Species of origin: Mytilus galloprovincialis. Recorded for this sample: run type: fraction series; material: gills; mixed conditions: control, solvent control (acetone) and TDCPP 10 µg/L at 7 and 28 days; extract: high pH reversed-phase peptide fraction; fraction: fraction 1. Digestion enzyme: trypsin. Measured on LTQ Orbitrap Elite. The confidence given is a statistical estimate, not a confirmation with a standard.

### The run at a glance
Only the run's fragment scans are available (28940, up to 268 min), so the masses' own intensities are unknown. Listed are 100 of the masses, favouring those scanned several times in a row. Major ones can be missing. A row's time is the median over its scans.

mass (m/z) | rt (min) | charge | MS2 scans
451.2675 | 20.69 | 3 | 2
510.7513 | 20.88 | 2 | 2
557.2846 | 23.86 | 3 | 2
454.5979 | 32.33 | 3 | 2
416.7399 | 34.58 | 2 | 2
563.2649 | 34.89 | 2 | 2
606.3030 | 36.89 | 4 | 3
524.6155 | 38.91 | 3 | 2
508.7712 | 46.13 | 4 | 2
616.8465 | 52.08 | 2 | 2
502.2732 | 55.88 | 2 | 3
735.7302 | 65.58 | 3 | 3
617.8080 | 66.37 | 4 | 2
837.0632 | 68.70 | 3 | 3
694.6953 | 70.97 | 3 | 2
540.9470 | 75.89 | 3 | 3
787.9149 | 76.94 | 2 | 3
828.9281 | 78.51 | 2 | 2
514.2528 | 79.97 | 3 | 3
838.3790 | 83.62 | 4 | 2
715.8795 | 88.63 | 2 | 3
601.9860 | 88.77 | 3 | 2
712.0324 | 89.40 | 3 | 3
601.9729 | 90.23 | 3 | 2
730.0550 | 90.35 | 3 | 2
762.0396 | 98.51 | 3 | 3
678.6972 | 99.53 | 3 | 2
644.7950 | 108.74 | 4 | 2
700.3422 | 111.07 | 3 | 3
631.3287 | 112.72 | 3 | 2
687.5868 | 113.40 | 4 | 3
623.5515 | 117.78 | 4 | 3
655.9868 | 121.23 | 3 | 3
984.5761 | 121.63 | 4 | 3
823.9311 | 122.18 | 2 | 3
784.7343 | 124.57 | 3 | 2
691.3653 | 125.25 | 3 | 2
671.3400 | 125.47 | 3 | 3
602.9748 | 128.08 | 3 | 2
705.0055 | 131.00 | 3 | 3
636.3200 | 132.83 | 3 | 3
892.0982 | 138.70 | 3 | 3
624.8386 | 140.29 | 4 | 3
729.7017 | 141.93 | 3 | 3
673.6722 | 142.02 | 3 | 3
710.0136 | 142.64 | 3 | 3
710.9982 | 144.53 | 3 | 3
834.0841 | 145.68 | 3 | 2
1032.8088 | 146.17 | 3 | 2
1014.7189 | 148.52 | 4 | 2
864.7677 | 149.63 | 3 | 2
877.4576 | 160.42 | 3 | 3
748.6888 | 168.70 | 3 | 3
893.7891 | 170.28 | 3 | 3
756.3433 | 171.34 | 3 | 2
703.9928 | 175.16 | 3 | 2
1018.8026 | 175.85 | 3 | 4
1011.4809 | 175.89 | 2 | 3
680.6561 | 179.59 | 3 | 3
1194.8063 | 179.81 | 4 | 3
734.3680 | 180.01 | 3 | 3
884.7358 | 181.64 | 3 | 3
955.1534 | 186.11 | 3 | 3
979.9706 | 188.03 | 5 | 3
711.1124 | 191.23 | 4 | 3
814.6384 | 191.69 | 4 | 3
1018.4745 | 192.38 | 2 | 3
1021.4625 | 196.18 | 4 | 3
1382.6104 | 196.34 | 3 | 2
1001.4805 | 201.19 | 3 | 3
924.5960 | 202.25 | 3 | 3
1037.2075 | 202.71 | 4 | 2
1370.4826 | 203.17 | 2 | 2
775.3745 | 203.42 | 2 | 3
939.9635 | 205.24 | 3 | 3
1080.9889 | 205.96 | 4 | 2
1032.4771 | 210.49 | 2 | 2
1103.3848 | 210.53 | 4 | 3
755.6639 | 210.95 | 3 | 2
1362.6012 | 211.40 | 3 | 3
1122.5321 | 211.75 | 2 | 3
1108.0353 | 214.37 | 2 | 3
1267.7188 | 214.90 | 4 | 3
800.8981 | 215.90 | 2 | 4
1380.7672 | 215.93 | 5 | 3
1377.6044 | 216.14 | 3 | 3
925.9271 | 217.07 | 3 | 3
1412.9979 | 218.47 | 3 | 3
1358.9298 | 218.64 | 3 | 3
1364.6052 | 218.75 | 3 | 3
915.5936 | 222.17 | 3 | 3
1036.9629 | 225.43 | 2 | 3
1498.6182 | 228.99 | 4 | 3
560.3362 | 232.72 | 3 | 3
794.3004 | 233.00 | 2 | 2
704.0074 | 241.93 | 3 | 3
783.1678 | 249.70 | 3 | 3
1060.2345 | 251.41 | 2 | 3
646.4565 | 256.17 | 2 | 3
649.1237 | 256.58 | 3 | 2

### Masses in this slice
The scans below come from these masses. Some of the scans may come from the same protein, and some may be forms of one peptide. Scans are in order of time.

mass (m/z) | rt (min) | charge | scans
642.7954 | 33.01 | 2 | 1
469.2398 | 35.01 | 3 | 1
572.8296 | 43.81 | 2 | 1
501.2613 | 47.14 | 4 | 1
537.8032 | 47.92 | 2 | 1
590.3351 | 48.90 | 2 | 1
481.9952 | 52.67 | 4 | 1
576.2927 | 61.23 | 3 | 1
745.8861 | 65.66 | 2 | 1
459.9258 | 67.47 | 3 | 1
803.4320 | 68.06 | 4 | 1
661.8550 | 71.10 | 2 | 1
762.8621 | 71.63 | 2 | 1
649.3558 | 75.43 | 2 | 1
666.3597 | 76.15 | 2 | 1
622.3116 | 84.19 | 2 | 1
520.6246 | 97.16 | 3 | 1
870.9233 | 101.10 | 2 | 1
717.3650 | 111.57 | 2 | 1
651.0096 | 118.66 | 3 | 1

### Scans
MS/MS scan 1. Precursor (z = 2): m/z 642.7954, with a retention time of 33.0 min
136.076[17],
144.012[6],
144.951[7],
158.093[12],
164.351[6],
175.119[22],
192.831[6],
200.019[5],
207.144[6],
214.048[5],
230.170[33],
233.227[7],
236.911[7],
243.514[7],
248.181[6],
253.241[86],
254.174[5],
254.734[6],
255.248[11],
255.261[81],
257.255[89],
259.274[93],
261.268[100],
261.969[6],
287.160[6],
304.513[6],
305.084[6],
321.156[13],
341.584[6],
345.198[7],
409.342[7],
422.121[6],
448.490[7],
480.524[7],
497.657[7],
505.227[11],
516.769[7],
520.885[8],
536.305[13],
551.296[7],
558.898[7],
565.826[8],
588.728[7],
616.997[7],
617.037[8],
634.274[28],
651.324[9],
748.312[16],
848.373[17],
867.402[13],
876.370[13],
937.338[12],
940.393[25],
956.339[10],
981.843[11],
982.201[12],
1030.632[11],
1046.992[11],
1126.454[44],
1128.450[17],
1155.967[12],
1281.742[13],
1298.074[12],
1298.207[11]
Ion assignments:
y1 +R 175.119
y5 651.324
y7 +C(cam)E 940.393
b1 +(tmt)-D 345.198
b2 +C(cam) 505.227
b3 +E 634.274
b4 +N 748.312
b5 +Q 876.370
y1-NH3 158.093
y2-NH3 321.156
a5 848.373
Imm-Y 136.076
whole tag 230.170
Peptide matches:
* (tmt)-DC(cam)ENQAYR | 80%
Source protein: Metalloendopeptidase (MGAL_10B021822, A0A8B6HP21), if the peptide is right

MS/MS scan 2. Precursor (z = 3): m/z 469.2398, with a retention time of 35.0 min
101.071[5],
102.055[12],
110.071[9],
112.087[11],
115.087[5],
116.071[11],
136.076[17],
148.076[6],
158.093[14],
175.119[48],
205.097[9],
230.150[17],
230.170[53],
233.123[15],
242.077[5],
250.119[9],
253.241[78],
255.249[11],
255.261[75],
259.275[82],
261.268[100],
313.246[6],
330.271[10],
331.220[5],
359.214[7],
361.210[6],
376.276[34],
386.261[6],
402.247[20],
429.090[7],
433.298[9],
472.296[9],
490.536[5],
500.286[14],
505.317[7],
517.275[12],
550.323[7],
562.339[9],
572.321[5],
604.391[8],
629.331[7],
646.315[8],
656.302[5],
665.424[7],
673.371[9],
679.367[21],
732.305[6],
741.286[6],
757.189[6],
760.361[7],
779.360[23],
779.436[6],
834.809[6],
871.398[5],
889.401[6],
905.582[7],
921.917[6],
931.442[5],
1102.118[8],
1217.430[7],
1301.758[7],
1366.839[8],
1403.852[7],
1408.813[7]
Ion assignments:
y1 +R 175.119
y3 +NI 402.247
y4 +D 517.275
y5 +E 646.315
y6 +N 760.361
y7 +E 889.401
b1 +(tmt)-M 361.210
y1-NH3 158.093
y7-H2O 871.398
b2-NH3 500.286
b3-NH3 629.331
Imm-E 102.055
Imm-R-NH3 112.087
whole tag 230.170
Peptide matches:
* (tmt)-MRENEDNIR | 99%
Source protein: Golgin subfamily B member 1 (MGAL_10B045670, A0A8B6HSS0)

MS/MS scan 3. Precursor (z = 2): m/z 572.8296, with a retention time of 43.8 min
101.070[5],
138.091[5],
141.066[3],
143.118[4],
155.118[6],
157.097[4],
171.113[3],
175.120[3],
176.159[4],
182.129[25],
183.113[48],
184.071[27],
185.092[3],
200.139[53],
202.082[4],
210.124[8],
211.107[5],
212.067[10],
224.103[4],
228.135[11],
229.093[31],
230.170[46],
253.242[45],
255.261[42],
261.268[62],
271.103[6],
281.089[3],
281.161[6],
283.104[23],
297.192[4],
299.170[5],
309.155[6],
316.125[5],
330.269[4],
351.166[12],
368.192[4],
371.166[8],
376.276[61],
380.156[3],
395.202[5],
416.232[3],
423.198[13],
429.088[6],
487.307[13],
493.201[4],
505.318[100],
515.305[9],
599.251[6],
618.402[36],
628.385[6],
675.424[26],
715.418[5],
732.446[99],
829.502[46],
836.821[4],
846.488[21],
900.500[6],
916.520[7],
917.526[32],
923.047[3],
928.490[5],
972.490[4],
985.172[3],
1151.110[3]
Ion assignments:
y1 +K(tmt) 376.276
y2 +E 505.318
y3 +I 618.402
y4 +N 732.446
y5 +N 846.488
y6 +A 917.526
b2 +QV 228.135
b3 +A 299.170
y2-H2O 487.307
y4-NH3 715.418
y6-NH3 900.500
b2-H2O 210.124
b2-NH3 211.107
b3-H2O 281.161
b4-H2O 395.202
a1 101.070
a2 200.139
internal VA-CO 143.118
internal VA 171.113
internal NN 229.093
whole tag 230.170
Peptide matches:
* QVANNIEK(tmt) | 99%
Source protein: Multifunctional fusion protein (MGAL_10B087432, A0A8B6HF71)

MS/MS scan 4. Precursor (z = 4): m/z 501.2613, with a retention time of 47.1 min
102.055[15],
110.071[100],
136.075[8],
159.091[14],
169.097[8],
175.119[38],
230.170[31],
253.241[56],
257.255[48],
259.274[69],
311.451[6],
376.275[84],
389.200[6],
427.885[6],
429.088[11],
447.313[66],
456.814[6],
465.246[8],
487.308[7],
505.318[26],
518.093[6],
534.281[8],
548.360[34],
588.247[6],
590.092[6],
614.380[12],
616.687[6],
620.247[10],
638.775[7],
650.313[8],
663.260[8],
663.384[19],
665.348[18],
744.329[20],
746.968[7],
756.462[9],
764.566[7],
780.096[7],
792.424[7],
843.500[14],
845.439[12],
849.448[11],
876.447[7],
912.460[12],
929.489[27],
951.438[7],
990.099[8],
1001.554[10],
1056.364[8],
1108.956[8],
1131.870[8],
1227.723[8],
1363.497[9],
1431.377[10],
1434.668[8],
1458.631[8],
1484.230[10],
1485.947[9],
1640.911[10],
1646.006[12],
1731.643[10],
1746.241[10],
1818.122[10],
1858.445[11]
Ion assignments:
y1 +K(tmt) 376.275
y2 +A 447.313
y3 +T 548.360
y4 +D 663.384
y5 +E 792.424
y6 +G 849.448
b3 +(tmt)-RLD 614.380
b6 +EAD 929.489
b6 2+ 465.246
b6-NH3 912.460
Imm-E 102.055
Imm-H 110.071
whole tag 230.170
Peptide matches:
* (tmt)-RLDEADHSGEDTAK(tmt) | 99%
Source protein: Golgin subfamily B member 1 (MGAL_10B045670, A0A8B6HSS0)

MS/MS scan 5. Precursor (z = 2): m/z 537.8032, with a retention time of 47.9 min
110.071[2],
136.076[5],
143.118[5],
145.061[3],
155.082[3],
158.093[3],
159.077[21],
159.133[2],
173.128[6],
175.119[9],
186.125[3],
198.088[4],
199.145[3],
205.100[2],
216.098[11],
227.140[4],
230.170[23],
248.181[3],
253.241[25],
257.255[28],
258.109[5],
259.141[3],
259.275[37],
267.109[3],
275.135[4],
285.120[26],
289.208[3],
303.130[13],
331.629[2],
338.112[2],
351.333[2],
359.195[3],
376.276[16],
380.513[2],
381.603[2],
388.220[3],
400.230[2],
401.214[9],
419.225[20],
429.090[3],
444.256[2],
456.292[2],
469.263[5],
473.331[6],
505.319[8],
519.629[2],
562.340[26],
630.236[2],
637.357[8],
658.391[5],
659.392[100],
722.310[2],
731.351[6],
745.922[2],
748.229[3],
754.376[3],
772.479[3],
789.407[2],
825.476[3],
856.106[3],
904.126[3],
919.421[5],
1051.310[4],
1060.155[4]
Ion assignments:
y1 +K(tmt) 376.276
y2 +E 505.319
y3 +G 562.340
y4 +P 659.392
y5 +I 772.479
b2 +SA 159.077
b3 +G 216.098
b4 +S 303.130
b3-H2O 198.088
b4-H2O 285.120
a4 275.135
internal GS 145.061
internal PG 155.082
whole tag 230.170
Peptide matches:
* SAGSIPGEK(tmt) | 99%
Source protein: RHD domain-containing protein (MGAL_10B092256A, A0A8B6BWC1)

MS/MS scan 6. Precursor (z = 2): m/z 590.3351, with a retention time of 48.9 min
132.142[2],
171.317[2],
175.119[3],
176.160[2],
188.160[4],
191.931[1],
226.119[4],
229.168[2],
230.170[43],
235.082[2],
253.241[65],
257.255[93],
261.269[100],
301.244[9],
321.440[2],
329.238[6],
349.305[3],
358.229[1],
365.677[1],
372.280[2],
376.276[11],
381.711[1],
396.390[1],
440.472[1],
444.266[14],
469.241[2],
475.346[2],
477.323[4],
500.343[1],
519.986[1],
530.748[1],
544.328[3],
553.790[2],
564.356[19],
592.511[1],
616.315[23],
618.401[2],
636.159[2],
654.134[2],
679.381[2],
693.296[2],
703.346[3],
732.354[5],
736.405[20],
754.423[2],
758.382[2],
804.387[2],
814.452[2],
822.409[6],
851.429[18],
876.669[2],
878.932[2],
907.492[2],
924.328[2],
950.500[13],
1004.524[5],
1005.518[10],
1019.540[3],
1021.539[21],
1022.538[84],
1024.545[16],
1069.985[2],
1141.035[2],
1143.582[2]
Ion assignments:
y1 +K(tmt) 376.276
y2 +T 477.323
y3 +S 564.356
y4 +D 679.381
y5 +G 736.405
y6 +D 851.429
b1 +(tmt)-V 329.238
b2 +D 444.266
b4 +GD 616.315
b5 +S 703.346
b6 +T 804.387
a1 301.244
whole tag 230.170
Peptide matches:
* (tmt)-VDGDSTK(tmt) | 99%
Source protein: Alpha-galactosidase (MGAL_10B030164, A0A8B6FIB0)

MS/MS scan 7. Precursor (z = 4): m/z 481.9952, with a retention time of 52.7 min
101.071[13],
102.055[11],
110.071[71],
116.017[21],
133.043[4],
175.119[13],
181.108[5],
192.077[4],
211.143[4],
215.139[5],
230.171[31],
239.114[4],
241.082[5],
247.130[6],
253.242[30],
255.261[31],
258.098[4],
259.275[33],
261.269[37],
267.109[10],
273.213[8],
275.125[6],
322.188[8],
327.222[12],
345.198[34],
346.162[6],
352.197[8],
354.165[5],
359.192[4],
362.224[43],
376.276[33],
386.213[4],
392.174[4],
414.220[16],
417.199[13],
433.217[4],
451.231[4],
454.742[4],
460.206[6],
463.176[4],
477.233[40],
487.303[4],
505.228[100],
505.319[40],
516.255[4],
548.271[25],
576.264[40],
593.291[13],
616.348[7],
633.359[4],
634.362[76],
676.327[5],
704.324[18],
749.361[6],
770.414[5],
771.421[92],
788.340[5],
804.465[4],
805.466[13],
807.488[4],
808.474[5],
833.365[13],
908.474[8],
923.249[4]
Ion assignments:
y1 +K(tmt) 376.276
y2 +E 505.319
y3 +E 634.362
y4 +H 771.421
y4 2+ 386.213
y5 +H 908.474
y5 2+ 454.742
b1 +(tmt)-D 345.198
b2 +C(cam) 505.228
b3 +A 576.264
b4 +Q 704.324
b5 +E 833.365
y2-H2O 487.303
y3-H2O 616.348
a2 477.233
a3 548.271
a4 676.327
internal HE-CO 239.114
internal HH-CO 247.130
internal HE 267.109
internal HH 275.125
internal LAH 322.188
internal AHH 346.162
internal ELAH 451.231
Imm-Q 101.071
Imm-E 102.055
Imm-H 110.071
Imm-C(cam) 133.043
whole tag 230.171
Peptide matches:
* (tmt)-DC(cam)AQELAHHEEK(tmt) | 99%
Source protein: Golgin subfamily B member 1 (MGAL_10B045670, A0A8B6HSS0)

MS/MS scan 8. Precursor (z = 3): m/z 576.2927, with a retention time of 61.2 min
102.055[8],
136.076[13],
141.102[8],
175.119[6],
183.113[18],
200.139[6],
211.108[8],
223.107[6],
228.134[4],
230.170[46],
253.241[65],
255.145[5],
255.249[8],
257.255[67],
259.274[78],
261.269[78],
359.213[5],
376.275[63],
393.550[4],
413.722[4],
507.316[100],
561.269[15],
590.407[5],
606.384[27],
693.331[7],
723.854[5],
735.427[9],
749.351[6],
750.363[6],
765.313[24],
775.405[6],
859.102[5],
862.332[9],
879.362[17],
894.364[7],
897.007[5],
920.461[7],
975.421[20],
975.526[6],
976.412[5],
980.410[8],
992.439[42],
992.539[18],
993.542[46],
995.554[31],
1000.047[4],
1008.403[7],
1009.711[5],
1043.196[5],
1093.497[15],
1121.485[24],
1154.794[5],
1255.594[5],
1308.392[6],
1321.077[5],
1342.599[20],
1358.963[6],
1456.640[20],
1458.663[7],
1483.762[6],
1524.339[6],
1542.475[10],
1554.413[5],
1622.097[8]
Ion assignments:
y1 +K(tmt) 376.275
y2 +M 507.316
y3 +V 606.384
y4 +E 735.427
y10 2+ 750.363
b2 +LN 228.134
b6 749.351
b8 +QD 992.439
b9 +E 1121.485
y4-H2O 2+ 359.213
b2-NH3 211.108
b8-NH3 975.421
a2 200.139
Imm-E 102.055
Imm-Y 136.076
whole tag 230.170
Peptide matches:
* LNSYRDQDEVMK(tmt) | 99%
Source protein: VWFA domain-containing protein (MGAL_10B053114, A0A8B6EJF4)

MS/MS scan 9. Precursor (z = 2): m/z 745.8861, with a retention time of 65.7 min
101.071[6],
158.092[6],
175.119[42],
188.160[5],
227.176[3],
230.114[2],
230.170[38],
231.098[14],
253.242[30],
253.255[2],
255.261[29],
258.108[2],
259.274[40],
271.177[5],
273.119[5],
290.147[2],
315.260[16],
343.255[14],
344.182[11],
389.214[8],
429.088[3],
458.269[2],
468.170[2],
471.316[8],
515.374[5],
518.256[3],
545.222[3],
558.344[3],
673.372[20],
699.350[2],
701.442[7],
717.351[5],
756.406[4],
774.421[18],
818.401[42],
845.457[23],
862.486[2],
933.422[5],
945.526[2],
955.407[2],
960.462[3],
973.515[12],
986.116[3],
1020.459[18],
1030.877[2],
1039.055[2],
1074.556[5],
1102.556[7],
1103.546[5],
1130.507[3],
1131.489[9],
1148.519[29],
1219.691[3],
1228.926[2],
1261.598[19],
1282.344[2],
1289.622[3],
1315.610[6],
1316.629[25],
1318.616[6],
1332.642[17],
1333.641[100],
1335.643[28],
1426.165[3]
Ion assignments:
y1 +R 175.119
y2 +D 290.147
y3 +V 389.214
y4 +E 518.256
y6 +AQ 717.351
y7 +T 818.401
y8 +D 933.422
y9 +S 1020.459
y10 +Q 1148.519
b1 +(tmt)-I 343.255
b2 +Q 471.316
b3 +S 558.344
b4 +D 673.372
b5 +T 774.421
b6 +A 845.457
b7 +Q 973.515
b8 +E 1102.556
y1-NH3 158.092
y2-NH3 273.119
y10-H2O 1130.507
y10-NH3 1131.489
b5-H2O 756.406
a1 315.260
a7 945.526
a8 1074.556
internal QE-CO 230.114
internal QE 258.108
Imm-Q 101.071
whole tag 230.170
Peptide matches:
* (tmt)-IQSDTAQEVDR | 99%
Source protein: Golgin subfamily B member 1 (MGAL_10B045670, A0A8B6HSS0)

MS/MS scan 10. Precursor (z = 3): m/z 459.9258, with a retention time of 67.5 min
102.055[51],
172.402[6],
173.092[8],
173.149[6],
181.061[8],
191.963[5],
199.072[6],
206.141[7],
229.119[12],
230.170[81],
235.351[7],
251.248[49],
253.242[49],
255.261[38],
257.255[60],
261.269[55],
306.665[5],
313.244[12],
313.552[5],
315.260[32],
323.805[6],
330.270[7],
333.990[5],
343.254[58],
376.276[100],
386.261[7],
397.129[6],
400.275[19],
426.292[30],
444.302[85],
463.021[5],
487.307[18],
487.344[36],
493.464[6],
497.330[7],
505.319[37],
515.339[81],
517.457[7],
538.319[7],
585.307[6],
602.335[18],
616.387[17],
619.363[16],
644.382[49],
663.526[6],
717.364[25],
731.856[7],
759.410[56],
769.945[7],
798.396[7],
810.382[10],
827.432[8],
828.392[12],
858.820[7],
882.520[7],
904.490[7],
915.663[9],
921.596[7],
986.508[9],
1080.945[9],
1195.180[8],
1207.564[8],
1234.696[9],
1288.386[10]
Ion assignments:
y1 +K(tmt) 376.276
y2 +E 505.319
y3 +N 619.363
b1 +(tmt)-I 343.254
b2 +T 444.302
b3 +A 515.339
b4 +E 644.382
b5 +D 759.410
y2-H2O 487.307
y3-NH3 602.335
y4-NH3 717.364
b2-H2O 426.292
b3-H2O 497.330
a1 315.260
a3 487.344
a4 616.387
internal TA 173.092
Imm-E 102.055
whole tag 230.170
Peptide matches:
* (tmt)-ITAEDNEK(tmt) | 99%
Source protein: Tropomyosin (MGAL_10B038529, A0A8B6F8B1)

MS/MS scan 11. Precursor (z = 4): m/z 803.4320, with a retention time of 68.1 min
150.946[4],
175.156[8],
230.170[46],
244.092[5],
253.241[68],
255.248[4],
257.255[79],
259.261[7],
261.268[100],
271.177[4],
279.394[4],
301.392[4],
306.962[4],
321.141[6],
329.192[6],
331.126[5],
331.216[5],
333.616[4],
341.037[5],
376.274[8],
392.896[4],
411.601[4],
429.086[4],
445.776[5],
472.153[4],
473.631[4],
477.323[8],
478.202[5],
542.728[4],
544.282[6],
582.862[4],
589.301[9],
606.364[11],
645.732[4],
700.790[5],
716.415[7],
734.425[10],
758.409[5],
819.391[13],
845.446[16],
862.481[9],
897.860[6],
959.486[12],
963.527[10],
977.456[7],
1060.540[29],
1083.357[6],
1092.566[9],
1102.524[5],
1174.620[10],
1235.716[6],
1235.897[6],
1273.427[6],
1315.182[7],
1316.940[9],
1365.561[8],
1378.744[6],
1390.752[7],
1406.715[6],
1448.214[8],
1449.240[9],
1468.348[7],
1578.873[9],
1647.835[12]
Ion assignments:
y1 +K(tmt) 376.274
y2 +T 477.323
y3 +E 606.364
y4 +Q 734.425
y5 +Q 862.481
y6 +T 963.527
y7 +E 1092.566
y9 +K(tmt)E 1578.873
b1 +(tmt)-T 331.216
b3 +EE 589.301
b5 +TE 819.391
y4-H2O 716.415
y5-NH3 845.446
whole tag 230.170
Peptide matches:
* (tmt)-TEETETK(tmt)EPEK(tmt)EETQQETK(tmt) | 99%
Source protein: 5'-AMP-activated protein kinase subunit beta-1 (MGAL_10B085667, A0A8B6BQ82)

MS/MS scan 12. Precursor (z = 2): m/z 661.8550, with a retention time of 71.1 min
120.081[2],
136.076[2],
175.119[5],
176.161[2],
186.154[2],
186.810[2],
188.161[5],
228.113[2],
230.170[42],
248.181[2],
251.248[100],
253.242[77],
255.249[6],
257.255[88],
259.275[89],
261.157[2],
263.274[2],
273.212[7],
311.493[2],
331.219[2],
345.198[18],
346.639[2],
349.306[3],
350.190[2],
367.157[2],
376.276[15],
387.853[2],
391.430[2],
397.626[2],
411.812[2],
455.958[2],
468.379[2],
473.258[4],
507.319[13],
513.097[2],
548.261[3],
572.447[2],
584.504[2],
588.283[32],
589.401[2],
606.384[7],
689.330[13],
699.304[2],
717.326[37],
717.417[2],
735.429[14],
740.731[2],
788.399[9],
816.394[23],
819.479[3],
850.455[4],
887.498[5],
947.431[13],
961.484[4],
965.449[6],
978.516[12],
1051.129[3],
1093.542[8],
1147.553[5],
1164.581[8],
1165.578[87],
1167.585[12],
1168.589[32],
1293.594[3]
Against scan 8, the neutral mass is about 404.16 Da lighter. Shared peaks include that scan's y1, y2, y3 and y4. Shifted by that mass: scan 8's b6 to 345.198 (b1 here), b8 to 588.283 (b3 here), b9 to 717.326 (b4 here).
Ion assignments:
y1 +K(tmt) 376.276
y2 +M 507.319
y3 +V 606.384
y4 +E 735.429
y5 +D 850.455
y6 +Q 978.516
b1 +(tmt)-D 345.198
b2 +Q 473.258
b3 +D 588.283
b4 +E 717.326
b5 +V 816.394
b6 +M 947.431
y4-H2O 717.417
y6-NH3 961.484
a4 689.330
a5 788.399
whole tag 230.170
Peptide matches:
* (tmt)-DQDEVMK(tmt) | 99%
Source protein: VWFA domain-containing protein (MGAL_10B053114, A0A8B6EJF4)

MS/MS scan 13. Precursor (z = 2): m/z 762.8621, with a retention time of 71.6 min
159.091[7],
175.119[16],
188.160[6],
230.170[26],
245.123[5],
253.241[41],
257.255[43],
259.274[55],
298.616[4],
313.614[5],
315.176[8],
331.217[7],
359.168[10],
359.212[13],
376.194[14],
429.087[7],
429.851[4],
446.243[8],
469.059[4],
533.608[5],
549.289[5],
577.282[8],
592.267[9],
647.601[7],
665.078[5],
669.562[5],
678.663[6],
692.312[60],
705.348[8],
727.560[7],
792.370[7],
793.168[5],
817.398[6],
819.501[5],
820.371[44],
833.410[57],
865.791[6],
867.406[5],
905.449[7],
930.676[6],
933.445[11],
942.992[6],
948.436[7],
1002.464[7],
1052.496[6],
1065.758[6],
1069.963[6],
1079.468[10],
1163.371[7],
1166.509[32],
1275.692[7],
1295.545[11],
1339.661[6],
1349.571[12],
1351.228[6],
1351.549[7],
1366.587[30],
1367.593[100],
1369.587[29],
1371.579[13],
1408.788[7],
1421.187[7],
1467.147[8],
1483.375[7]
Ion assignments:
y1 +R 175.119
y3 +NS 376.194
y5 +SE 592.267
y6 +L 705.348
y7 +Q 833.410
y8 +D 948.436
y9 +M 1079.468
y10 +S 1166.509
b1 +(tmt)-E 359.212
b2 +S 446.243
b3 +M 577.282
b4 +D 692.312
b5 +Q 820.371
b6 +L 933.445
y2-NH3 245.123
y3-NH3 359.168
a1 331.217
a3 549.289
a5 792.370
whole tag 230.170
Peptide matches:
* (tmt)-ESMDQLSENSR | 99%
Source protein: Golgin subfamily B member 1 (MGAL_10B045670, A0A8B6HSS0)

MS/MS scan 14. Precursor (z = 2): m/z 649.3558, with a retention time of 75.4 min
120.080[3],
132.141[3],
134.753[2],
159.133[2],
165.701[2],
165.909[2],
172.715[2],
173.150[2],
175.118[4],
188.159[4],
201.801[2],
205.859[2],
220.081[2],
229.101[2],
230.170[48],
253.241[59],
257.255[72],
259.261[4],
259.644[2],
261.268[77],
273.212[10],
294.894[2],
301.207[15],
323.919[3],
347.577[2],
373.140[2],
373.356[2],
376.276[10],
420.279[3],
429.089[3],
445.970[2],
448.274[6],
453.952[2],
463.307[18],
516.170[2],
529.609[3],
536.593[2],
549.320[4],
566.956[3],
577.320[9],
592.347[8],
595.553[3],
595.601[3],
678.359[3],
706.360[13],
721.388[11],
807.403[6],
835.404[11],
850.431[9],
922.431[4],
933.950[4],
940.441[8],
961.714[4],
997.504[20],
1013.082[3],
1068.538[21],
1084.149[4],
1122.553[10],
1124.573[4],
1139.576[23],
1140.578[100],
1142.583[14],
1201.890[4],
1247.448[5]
Ion assignments:
y1 +K(tmt) 376.276
y2 +S 463.307
y3 +E 592.347
y4 +E 721.388
y5 +E 850.431
y6 +F 997.504
b1 +(tmt)-A 301.207
b2 +F 448.274
b3 +E 577.320
b4 +E 706.360
b5 +E 835.404
b6 +S 922.431
a1 273.212
a2 420.279
a3 549.320
a5 807.403
Imm-F 120.080
whole tag 230.170
Peptide matches:
* (tmt)-AFEEESK(tmt) | 99%
Source protein: Chitinase (MGAL_10B004200, A0A8B6C317)

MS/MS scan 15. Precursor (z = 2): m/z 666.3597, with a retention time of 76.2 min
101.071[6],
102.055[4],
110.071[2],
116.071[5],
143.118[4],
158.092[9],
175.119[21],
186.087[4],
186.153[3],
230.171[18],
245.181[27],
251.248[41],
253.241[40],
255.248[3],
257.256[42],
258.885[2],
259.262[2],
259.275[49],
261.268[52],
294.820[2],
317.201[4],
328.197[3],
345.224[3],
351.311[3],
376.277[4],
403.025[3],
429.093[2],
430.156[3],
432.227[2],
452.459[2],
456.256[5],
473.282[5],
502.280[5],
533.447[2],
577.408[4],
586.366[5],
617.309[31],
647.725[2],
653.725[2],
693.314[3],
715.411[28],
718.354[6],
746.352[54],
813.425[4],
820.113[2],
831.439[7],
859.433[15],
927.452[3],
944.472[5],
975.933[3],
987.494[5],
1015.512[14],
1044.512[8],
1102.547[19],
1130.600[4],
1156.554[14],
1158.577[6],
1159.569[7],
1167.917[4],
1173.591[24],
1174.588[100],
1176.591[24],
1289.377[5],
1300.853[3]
Ion assignments:
y1 +R 175.119
y3 +GL 345.224
y4 +Q 473.282
y5 +I 586.366
y6 +E 715.411
y8 +ND 944.472
y9 +A 1015.512
b1 +(tmt)-S 317.201
b3 +AN 502.280
b4 +D 617.309
b5 +E 746.352
b6 +I 859.433
b7 +Q 987.494
b8 +G 1044.512
y1-NH3 158.092
y3-NH3 328.197
y4-NH3 456.256
y8-NH3 927.452
a5 718.354
a6 831.439
internal ANDE 430.156
Imm-Q 101.071
Imm-E 102.055
whole tag 230.171
Peptide matches:
* (tmt)-SANDEIQGLR | 99%
Source protein: Golgin subfamily B member 1 (MGAL_10B045670, A0A8B6HSS0)

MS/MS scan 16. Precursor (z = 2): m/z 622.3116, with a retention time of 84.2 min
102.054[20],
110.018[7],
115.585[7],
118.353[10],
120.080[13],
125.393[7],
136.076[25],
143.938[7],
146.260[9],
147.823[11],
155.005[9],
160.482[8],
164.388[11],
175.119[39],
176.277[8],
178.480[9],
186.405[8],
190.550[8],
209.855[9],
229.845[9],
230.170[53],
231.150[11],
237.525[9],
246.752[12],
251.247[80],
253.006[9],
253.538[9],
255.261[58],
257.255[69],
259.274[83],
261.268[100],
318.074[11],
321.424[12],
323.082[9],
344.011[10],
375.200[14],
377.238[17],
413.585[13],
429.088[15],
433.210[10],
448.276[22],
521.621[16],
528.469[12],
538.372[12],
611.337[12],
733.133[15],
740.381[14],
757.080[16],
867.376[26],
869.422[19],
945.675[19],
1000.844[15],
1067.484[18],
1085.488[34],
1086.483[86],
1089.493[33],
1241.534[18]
Ion assignments:
y1 +R 175.119
y3 +AE 375.200
y7 867.376
b1 +(tmt)-F 377.238
b2 +A 448.276
b3 +Y 611.337
b4 +E 740.381
b5 +E 869.422
Imm-E 102.054
Imm-F 120.080
Imm-Y 136.076
whole tag 230.170
Peptide matches:
* (tmt)-FAYEEAER | 98%
Source protein: Uncharacterized protein (MGAL_10B062541, A0A8B6C256)

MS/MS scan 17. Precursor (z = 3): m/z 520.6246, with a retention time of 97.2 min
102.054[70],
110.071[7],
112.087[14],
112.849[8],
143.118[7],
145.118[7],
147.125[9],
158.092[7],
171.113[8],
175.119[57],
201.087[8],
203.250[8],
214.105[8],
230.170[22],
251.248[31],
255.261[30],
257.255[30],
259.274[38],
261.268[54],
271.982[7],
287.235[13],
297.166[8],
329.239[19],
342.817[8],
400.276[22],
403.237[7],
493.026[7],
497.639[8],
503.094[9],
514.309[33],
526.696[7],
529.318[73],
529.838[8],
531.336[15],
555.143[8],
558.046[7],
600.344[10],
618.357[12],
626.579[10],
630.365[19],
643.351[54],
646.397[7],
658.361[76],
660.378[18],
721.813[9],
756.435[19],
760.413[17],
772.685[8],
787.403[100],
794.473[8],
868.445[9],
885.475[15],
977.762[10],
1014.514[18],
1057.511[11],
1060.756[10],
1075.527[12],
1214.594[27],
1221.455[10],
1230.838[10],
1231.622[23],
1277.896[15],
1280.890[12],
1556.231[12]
Ion assignments:
y1 +R 175.119
y4 +SLR 531.336
y5 +E 660.378
y10 1231.622
b1 +(tmt)-V 329.239
b2 +A 400.276
b3 +E 529.318
b4 +E 658.361
b5 +E 787.403
y1-NH3 158.092
y4-NH3 514.309
y5-NH3 643.351
y6-NH3 756.435
y7-NH3 885.475
y8-NH3 1014.514
y10-NH3 1214.594
a4 630.365
internal AE 201.087
Imm-E 102.054
Imm-R-NH3 112.087
whole tag 230.170
Peptide matches:
* (tmt)-VAEEEIESLRR | 99%
Source protein: Golgin subfamily B member 1 (MGAL_10B045670, A0A8B6HSS0)

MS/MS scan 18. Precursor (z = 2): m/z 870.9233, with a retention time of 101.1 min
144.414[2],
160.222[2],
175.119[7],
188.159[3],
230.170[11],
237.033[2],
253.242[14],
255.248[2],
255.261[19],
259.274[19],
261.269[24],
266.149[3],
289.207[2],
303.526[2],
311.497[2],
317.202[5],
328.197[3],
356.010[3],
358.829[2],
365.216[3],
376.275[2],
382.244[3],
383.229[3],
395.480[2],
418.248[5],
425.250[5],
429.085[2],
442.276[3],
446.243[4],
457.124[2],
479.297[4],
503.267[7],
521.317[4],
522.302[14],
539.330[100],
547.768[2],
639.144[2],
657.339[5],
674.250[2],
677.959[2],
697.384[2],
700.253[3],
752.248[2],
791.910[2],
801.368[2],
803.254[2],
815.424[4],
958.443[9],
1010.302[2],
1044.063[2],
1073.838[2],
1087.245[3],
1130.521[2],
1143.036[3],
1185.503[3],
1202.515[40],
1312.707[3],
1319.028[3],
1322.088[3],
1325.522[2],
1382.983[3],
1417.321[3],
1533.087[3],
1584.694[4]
Ion assignments:
y1 +R 175.119
y4 +PAV 442.276
y5 +P 539.330
b1 +(tmt)-S 317.202
b2 +E 446.243
b3 +G 503.267
b5 +PG 657.339
b7 +WD 958.443
b9 +ED 1202.515
y3-NH3 328.197
y4-NH3 425.250
y5-NH3 522.302
a1 289.207
a2 418.248
internal PPA 266.149
internal PPAV 365.216
internal PGWDED 700.253
whole tag 230.170
Peptide matches:
* (tmt)-SEGPGWDEDPPAVR | 99%
Source protein: Uncharacterized protein (MGAL_10B052215, A0A8B6CHD2)

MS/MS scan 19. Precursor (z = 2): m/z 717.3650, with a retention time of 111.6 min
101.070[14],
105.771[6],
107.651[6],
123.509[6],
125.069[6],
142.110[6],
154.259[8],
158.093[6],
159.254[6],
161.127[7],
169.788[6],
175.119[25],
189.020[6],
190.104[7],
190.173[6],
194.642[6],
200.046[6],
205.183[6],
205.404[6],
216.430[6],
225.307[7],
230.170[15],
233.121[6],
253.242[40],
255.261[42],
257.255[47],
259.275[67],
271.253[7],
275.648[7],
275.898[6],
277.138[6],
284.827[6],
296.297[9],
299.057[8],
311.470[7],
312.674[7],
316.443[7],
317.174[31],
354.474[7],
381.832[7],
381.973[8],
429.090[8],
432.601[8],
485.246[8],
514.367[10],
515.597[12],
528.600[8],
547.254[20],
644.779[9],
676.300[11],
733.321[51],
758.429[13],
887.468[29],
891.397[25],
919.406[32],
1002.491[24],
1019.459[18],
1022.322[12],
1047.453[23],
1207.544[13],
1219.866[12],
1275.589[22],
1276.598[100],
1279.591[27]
Ion assignments:
y1 +R 175.119
y6 758.429
y7 +E 887.468
y8 +D 1002.491
b3 +(tmt)-SDD 547.254
b4 +E 676.300
b5 +G 733.321
b6 +W 919.406
b7 +Q 1047.453
y1-NH3 158.093
a6 891.397
a7 1019.459
internal GWQI 485.246
Imm-Q 101.070
whole tag 230.170
Peptide matches:
* (tmt)-SDDEGWQIVR | 99%
Source protein: Uncharacterized protein (MGAL_10B062541, A0A8B6C256)

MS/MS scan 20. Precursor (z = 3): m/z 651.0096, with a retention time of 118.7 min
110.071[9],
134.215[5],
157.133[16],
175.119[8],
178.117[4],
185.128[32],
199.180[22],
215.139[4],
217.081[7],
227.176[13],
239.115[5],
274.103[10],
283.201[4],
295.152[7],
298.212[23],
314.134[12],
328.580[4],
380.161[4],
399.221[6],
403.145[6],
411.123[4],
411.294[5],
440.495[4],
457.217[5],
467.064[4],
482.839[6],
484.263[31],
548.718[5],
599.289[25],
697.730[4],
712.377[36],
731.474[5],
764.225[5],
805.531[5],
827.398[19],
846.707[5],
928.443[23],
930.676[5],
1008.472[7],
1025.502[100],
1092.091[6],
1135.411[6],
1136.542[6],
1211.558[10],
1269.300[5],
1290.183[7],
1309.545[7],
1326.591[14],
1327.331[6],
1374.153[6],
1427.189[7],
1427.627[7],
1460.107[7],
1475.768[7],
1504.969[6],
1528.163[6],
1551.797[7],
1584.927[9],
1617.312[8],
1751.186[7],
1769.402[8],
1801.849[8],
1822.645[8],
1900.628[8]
Ion assignments:
y1 +R 175.119
y4 +ATH 484.263
y5 +D 599.289
y6 +I 712.377
y7 +D 827.398
y8 +T 928.443
y9 +P 1025.502
y11 +GE 1211.558
y12 +D 1326.591
y13 +T 1427.627
b2 +IA 185.128
b3 +I 298.212
b4 +I 411.294
y2-NH3 295.152
y9-NH3 1008.472
y10-H2O 1136.542
a2 157.133
internal II-CO 199.180
internal IT 215.139
internal TD 217.081
internal II 227.176
internal TH 239.115
internal TDG 274.103
internal PTD 314.134
internal TDGE 403.145
Imm-H 110.071
Peptide matches:
* IAIIITDGEPTDIDATHR | 99%
Source protein: VWFA domain-containing protein (MGAL_10B053114, A0A8B6EJF4)

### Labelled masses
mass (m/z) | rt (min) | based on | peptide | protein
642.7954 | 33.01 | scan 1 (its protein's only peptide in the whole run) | (tmt)-DC(cam)ENQAYR (uncertain) | Metalloendopeptidase (A0A8B6HP21), if the peptide is right (rests on one peptide)
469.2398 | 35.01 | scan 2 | (tmt)-MRENEDNIR | Golgin subfamily B member 1 (A0A8B6HSS0)
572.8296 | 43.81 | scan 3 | QVANNIEK(tmt) | Multifunctional fusion protein (A0A8B6HF71)
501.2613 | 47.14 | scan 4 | (tmt)-RLDEADHSGEDTAK(tmt) | Golgin subfamily B member 1 (A0A8B6HSS0)
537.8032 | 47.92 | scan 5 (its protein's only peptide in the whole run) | SAGSIPGEK(tmt) | RHD domain-containing protein (A0A8B6BWC1) (rests on one peptide)
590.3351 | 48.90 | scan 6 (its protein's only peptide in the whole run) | (tmt)-VDGDSTK(tmt) | Alpha-galactosidase (A0A8B6FIB0) (rests on one peptide)
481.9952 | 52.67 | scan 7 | (tmt)-DC(cam)AQELAHHEEK(tmt) | Golgin subfamily B member 1 (A0A8B6HSS0)
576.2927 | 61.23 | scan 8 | LNSYRDQDEVMK(tmt) | VWFA domain-containing protein (A0A8B6EJF4)
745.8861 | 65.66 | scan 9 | (tmt)-IQSDTAQEVDR | Golgin subfamily B member 1 (A0A8B6HSS0)
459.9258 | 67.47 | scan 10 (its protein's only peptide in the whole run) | (tmt)-ITAEDNEK(tmt) | Tropomyosin (A0A8B6F8B1) (rests on one peptide)
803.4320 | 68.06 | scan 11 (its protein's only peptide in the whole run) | (tmt)-TEETETK(tmt)EPEK(tmt)EETQQETK(tmt) | 5'-AMP-activated protein kinase subunit beta-1 (A0A8B6BQ82) (rests on one peptide)
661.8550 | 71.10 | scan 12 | (tmt)-DQDEVMK(tmt) | VWFA domain-containing protein (A0A8B6EJF4)
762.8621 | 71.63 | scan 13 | (tmt)-ESMDQLSENSR | Golgin subfamily B member 1 (A0A8B6HSS0)
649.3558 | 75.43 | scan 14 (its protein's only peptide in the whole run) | (tmt)-AFEEESK(tmt) | Chitinase (A0A8B6C317) (rests on one peptide)
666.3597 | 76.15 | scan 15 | (tmt)-SANDEIQGLR | Golgin subfamily B member 1 (A0A8B6HSS0)
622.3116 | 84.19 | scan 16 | (tmt)-FAYEEAER | Uncharacterized protein (A0A8B6C256)
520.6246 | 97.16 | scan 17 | (tmt)-VAEEEIESLRR | Golgin subfamily B member 1 (A0A8B6HSS0)
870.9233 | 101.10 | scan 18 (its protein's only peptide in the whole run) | (tmt)-SEGPGWDEDPPAVR | Uncharacterized protein (A0A8B6CHD2) (rests on one peptide)
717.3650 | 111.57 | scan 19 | (tmt)-SDDEGWQIVR | Uncharacterized protein (A0A8B6C256)
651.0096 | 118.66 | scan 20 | IAIIITDGEPTDIDATHR | VWFA domain-containing protein (A0A8B6EJF4)

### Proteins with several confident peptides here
- Scans 2, 4, 7, 9, 13, 15 and 17: 7 peptides of Golgin subfamily B member 1 (MGAL_10B045670, A0A8B6HSS0). These scans cover residues 31-44, 462-472, 1207-1217, 1348-1356, 1585-1596, 1865-1875 and 1998-2007 of its 2281 residues.
- Scans 8, 12 and 20: 3 peptides of VWFA domain-containing protein (MGAL_10B053114, A0A8B6EJF4). These scans cover residues 285-296 and 341-358 of its 432 residues.
- Scans 16 and 19: 2 peptides of Uncharacterized protein (MGAL_10B062541, A0A8B6C256). These scans cover residues 34-41 and 71-80 of its 278 residues.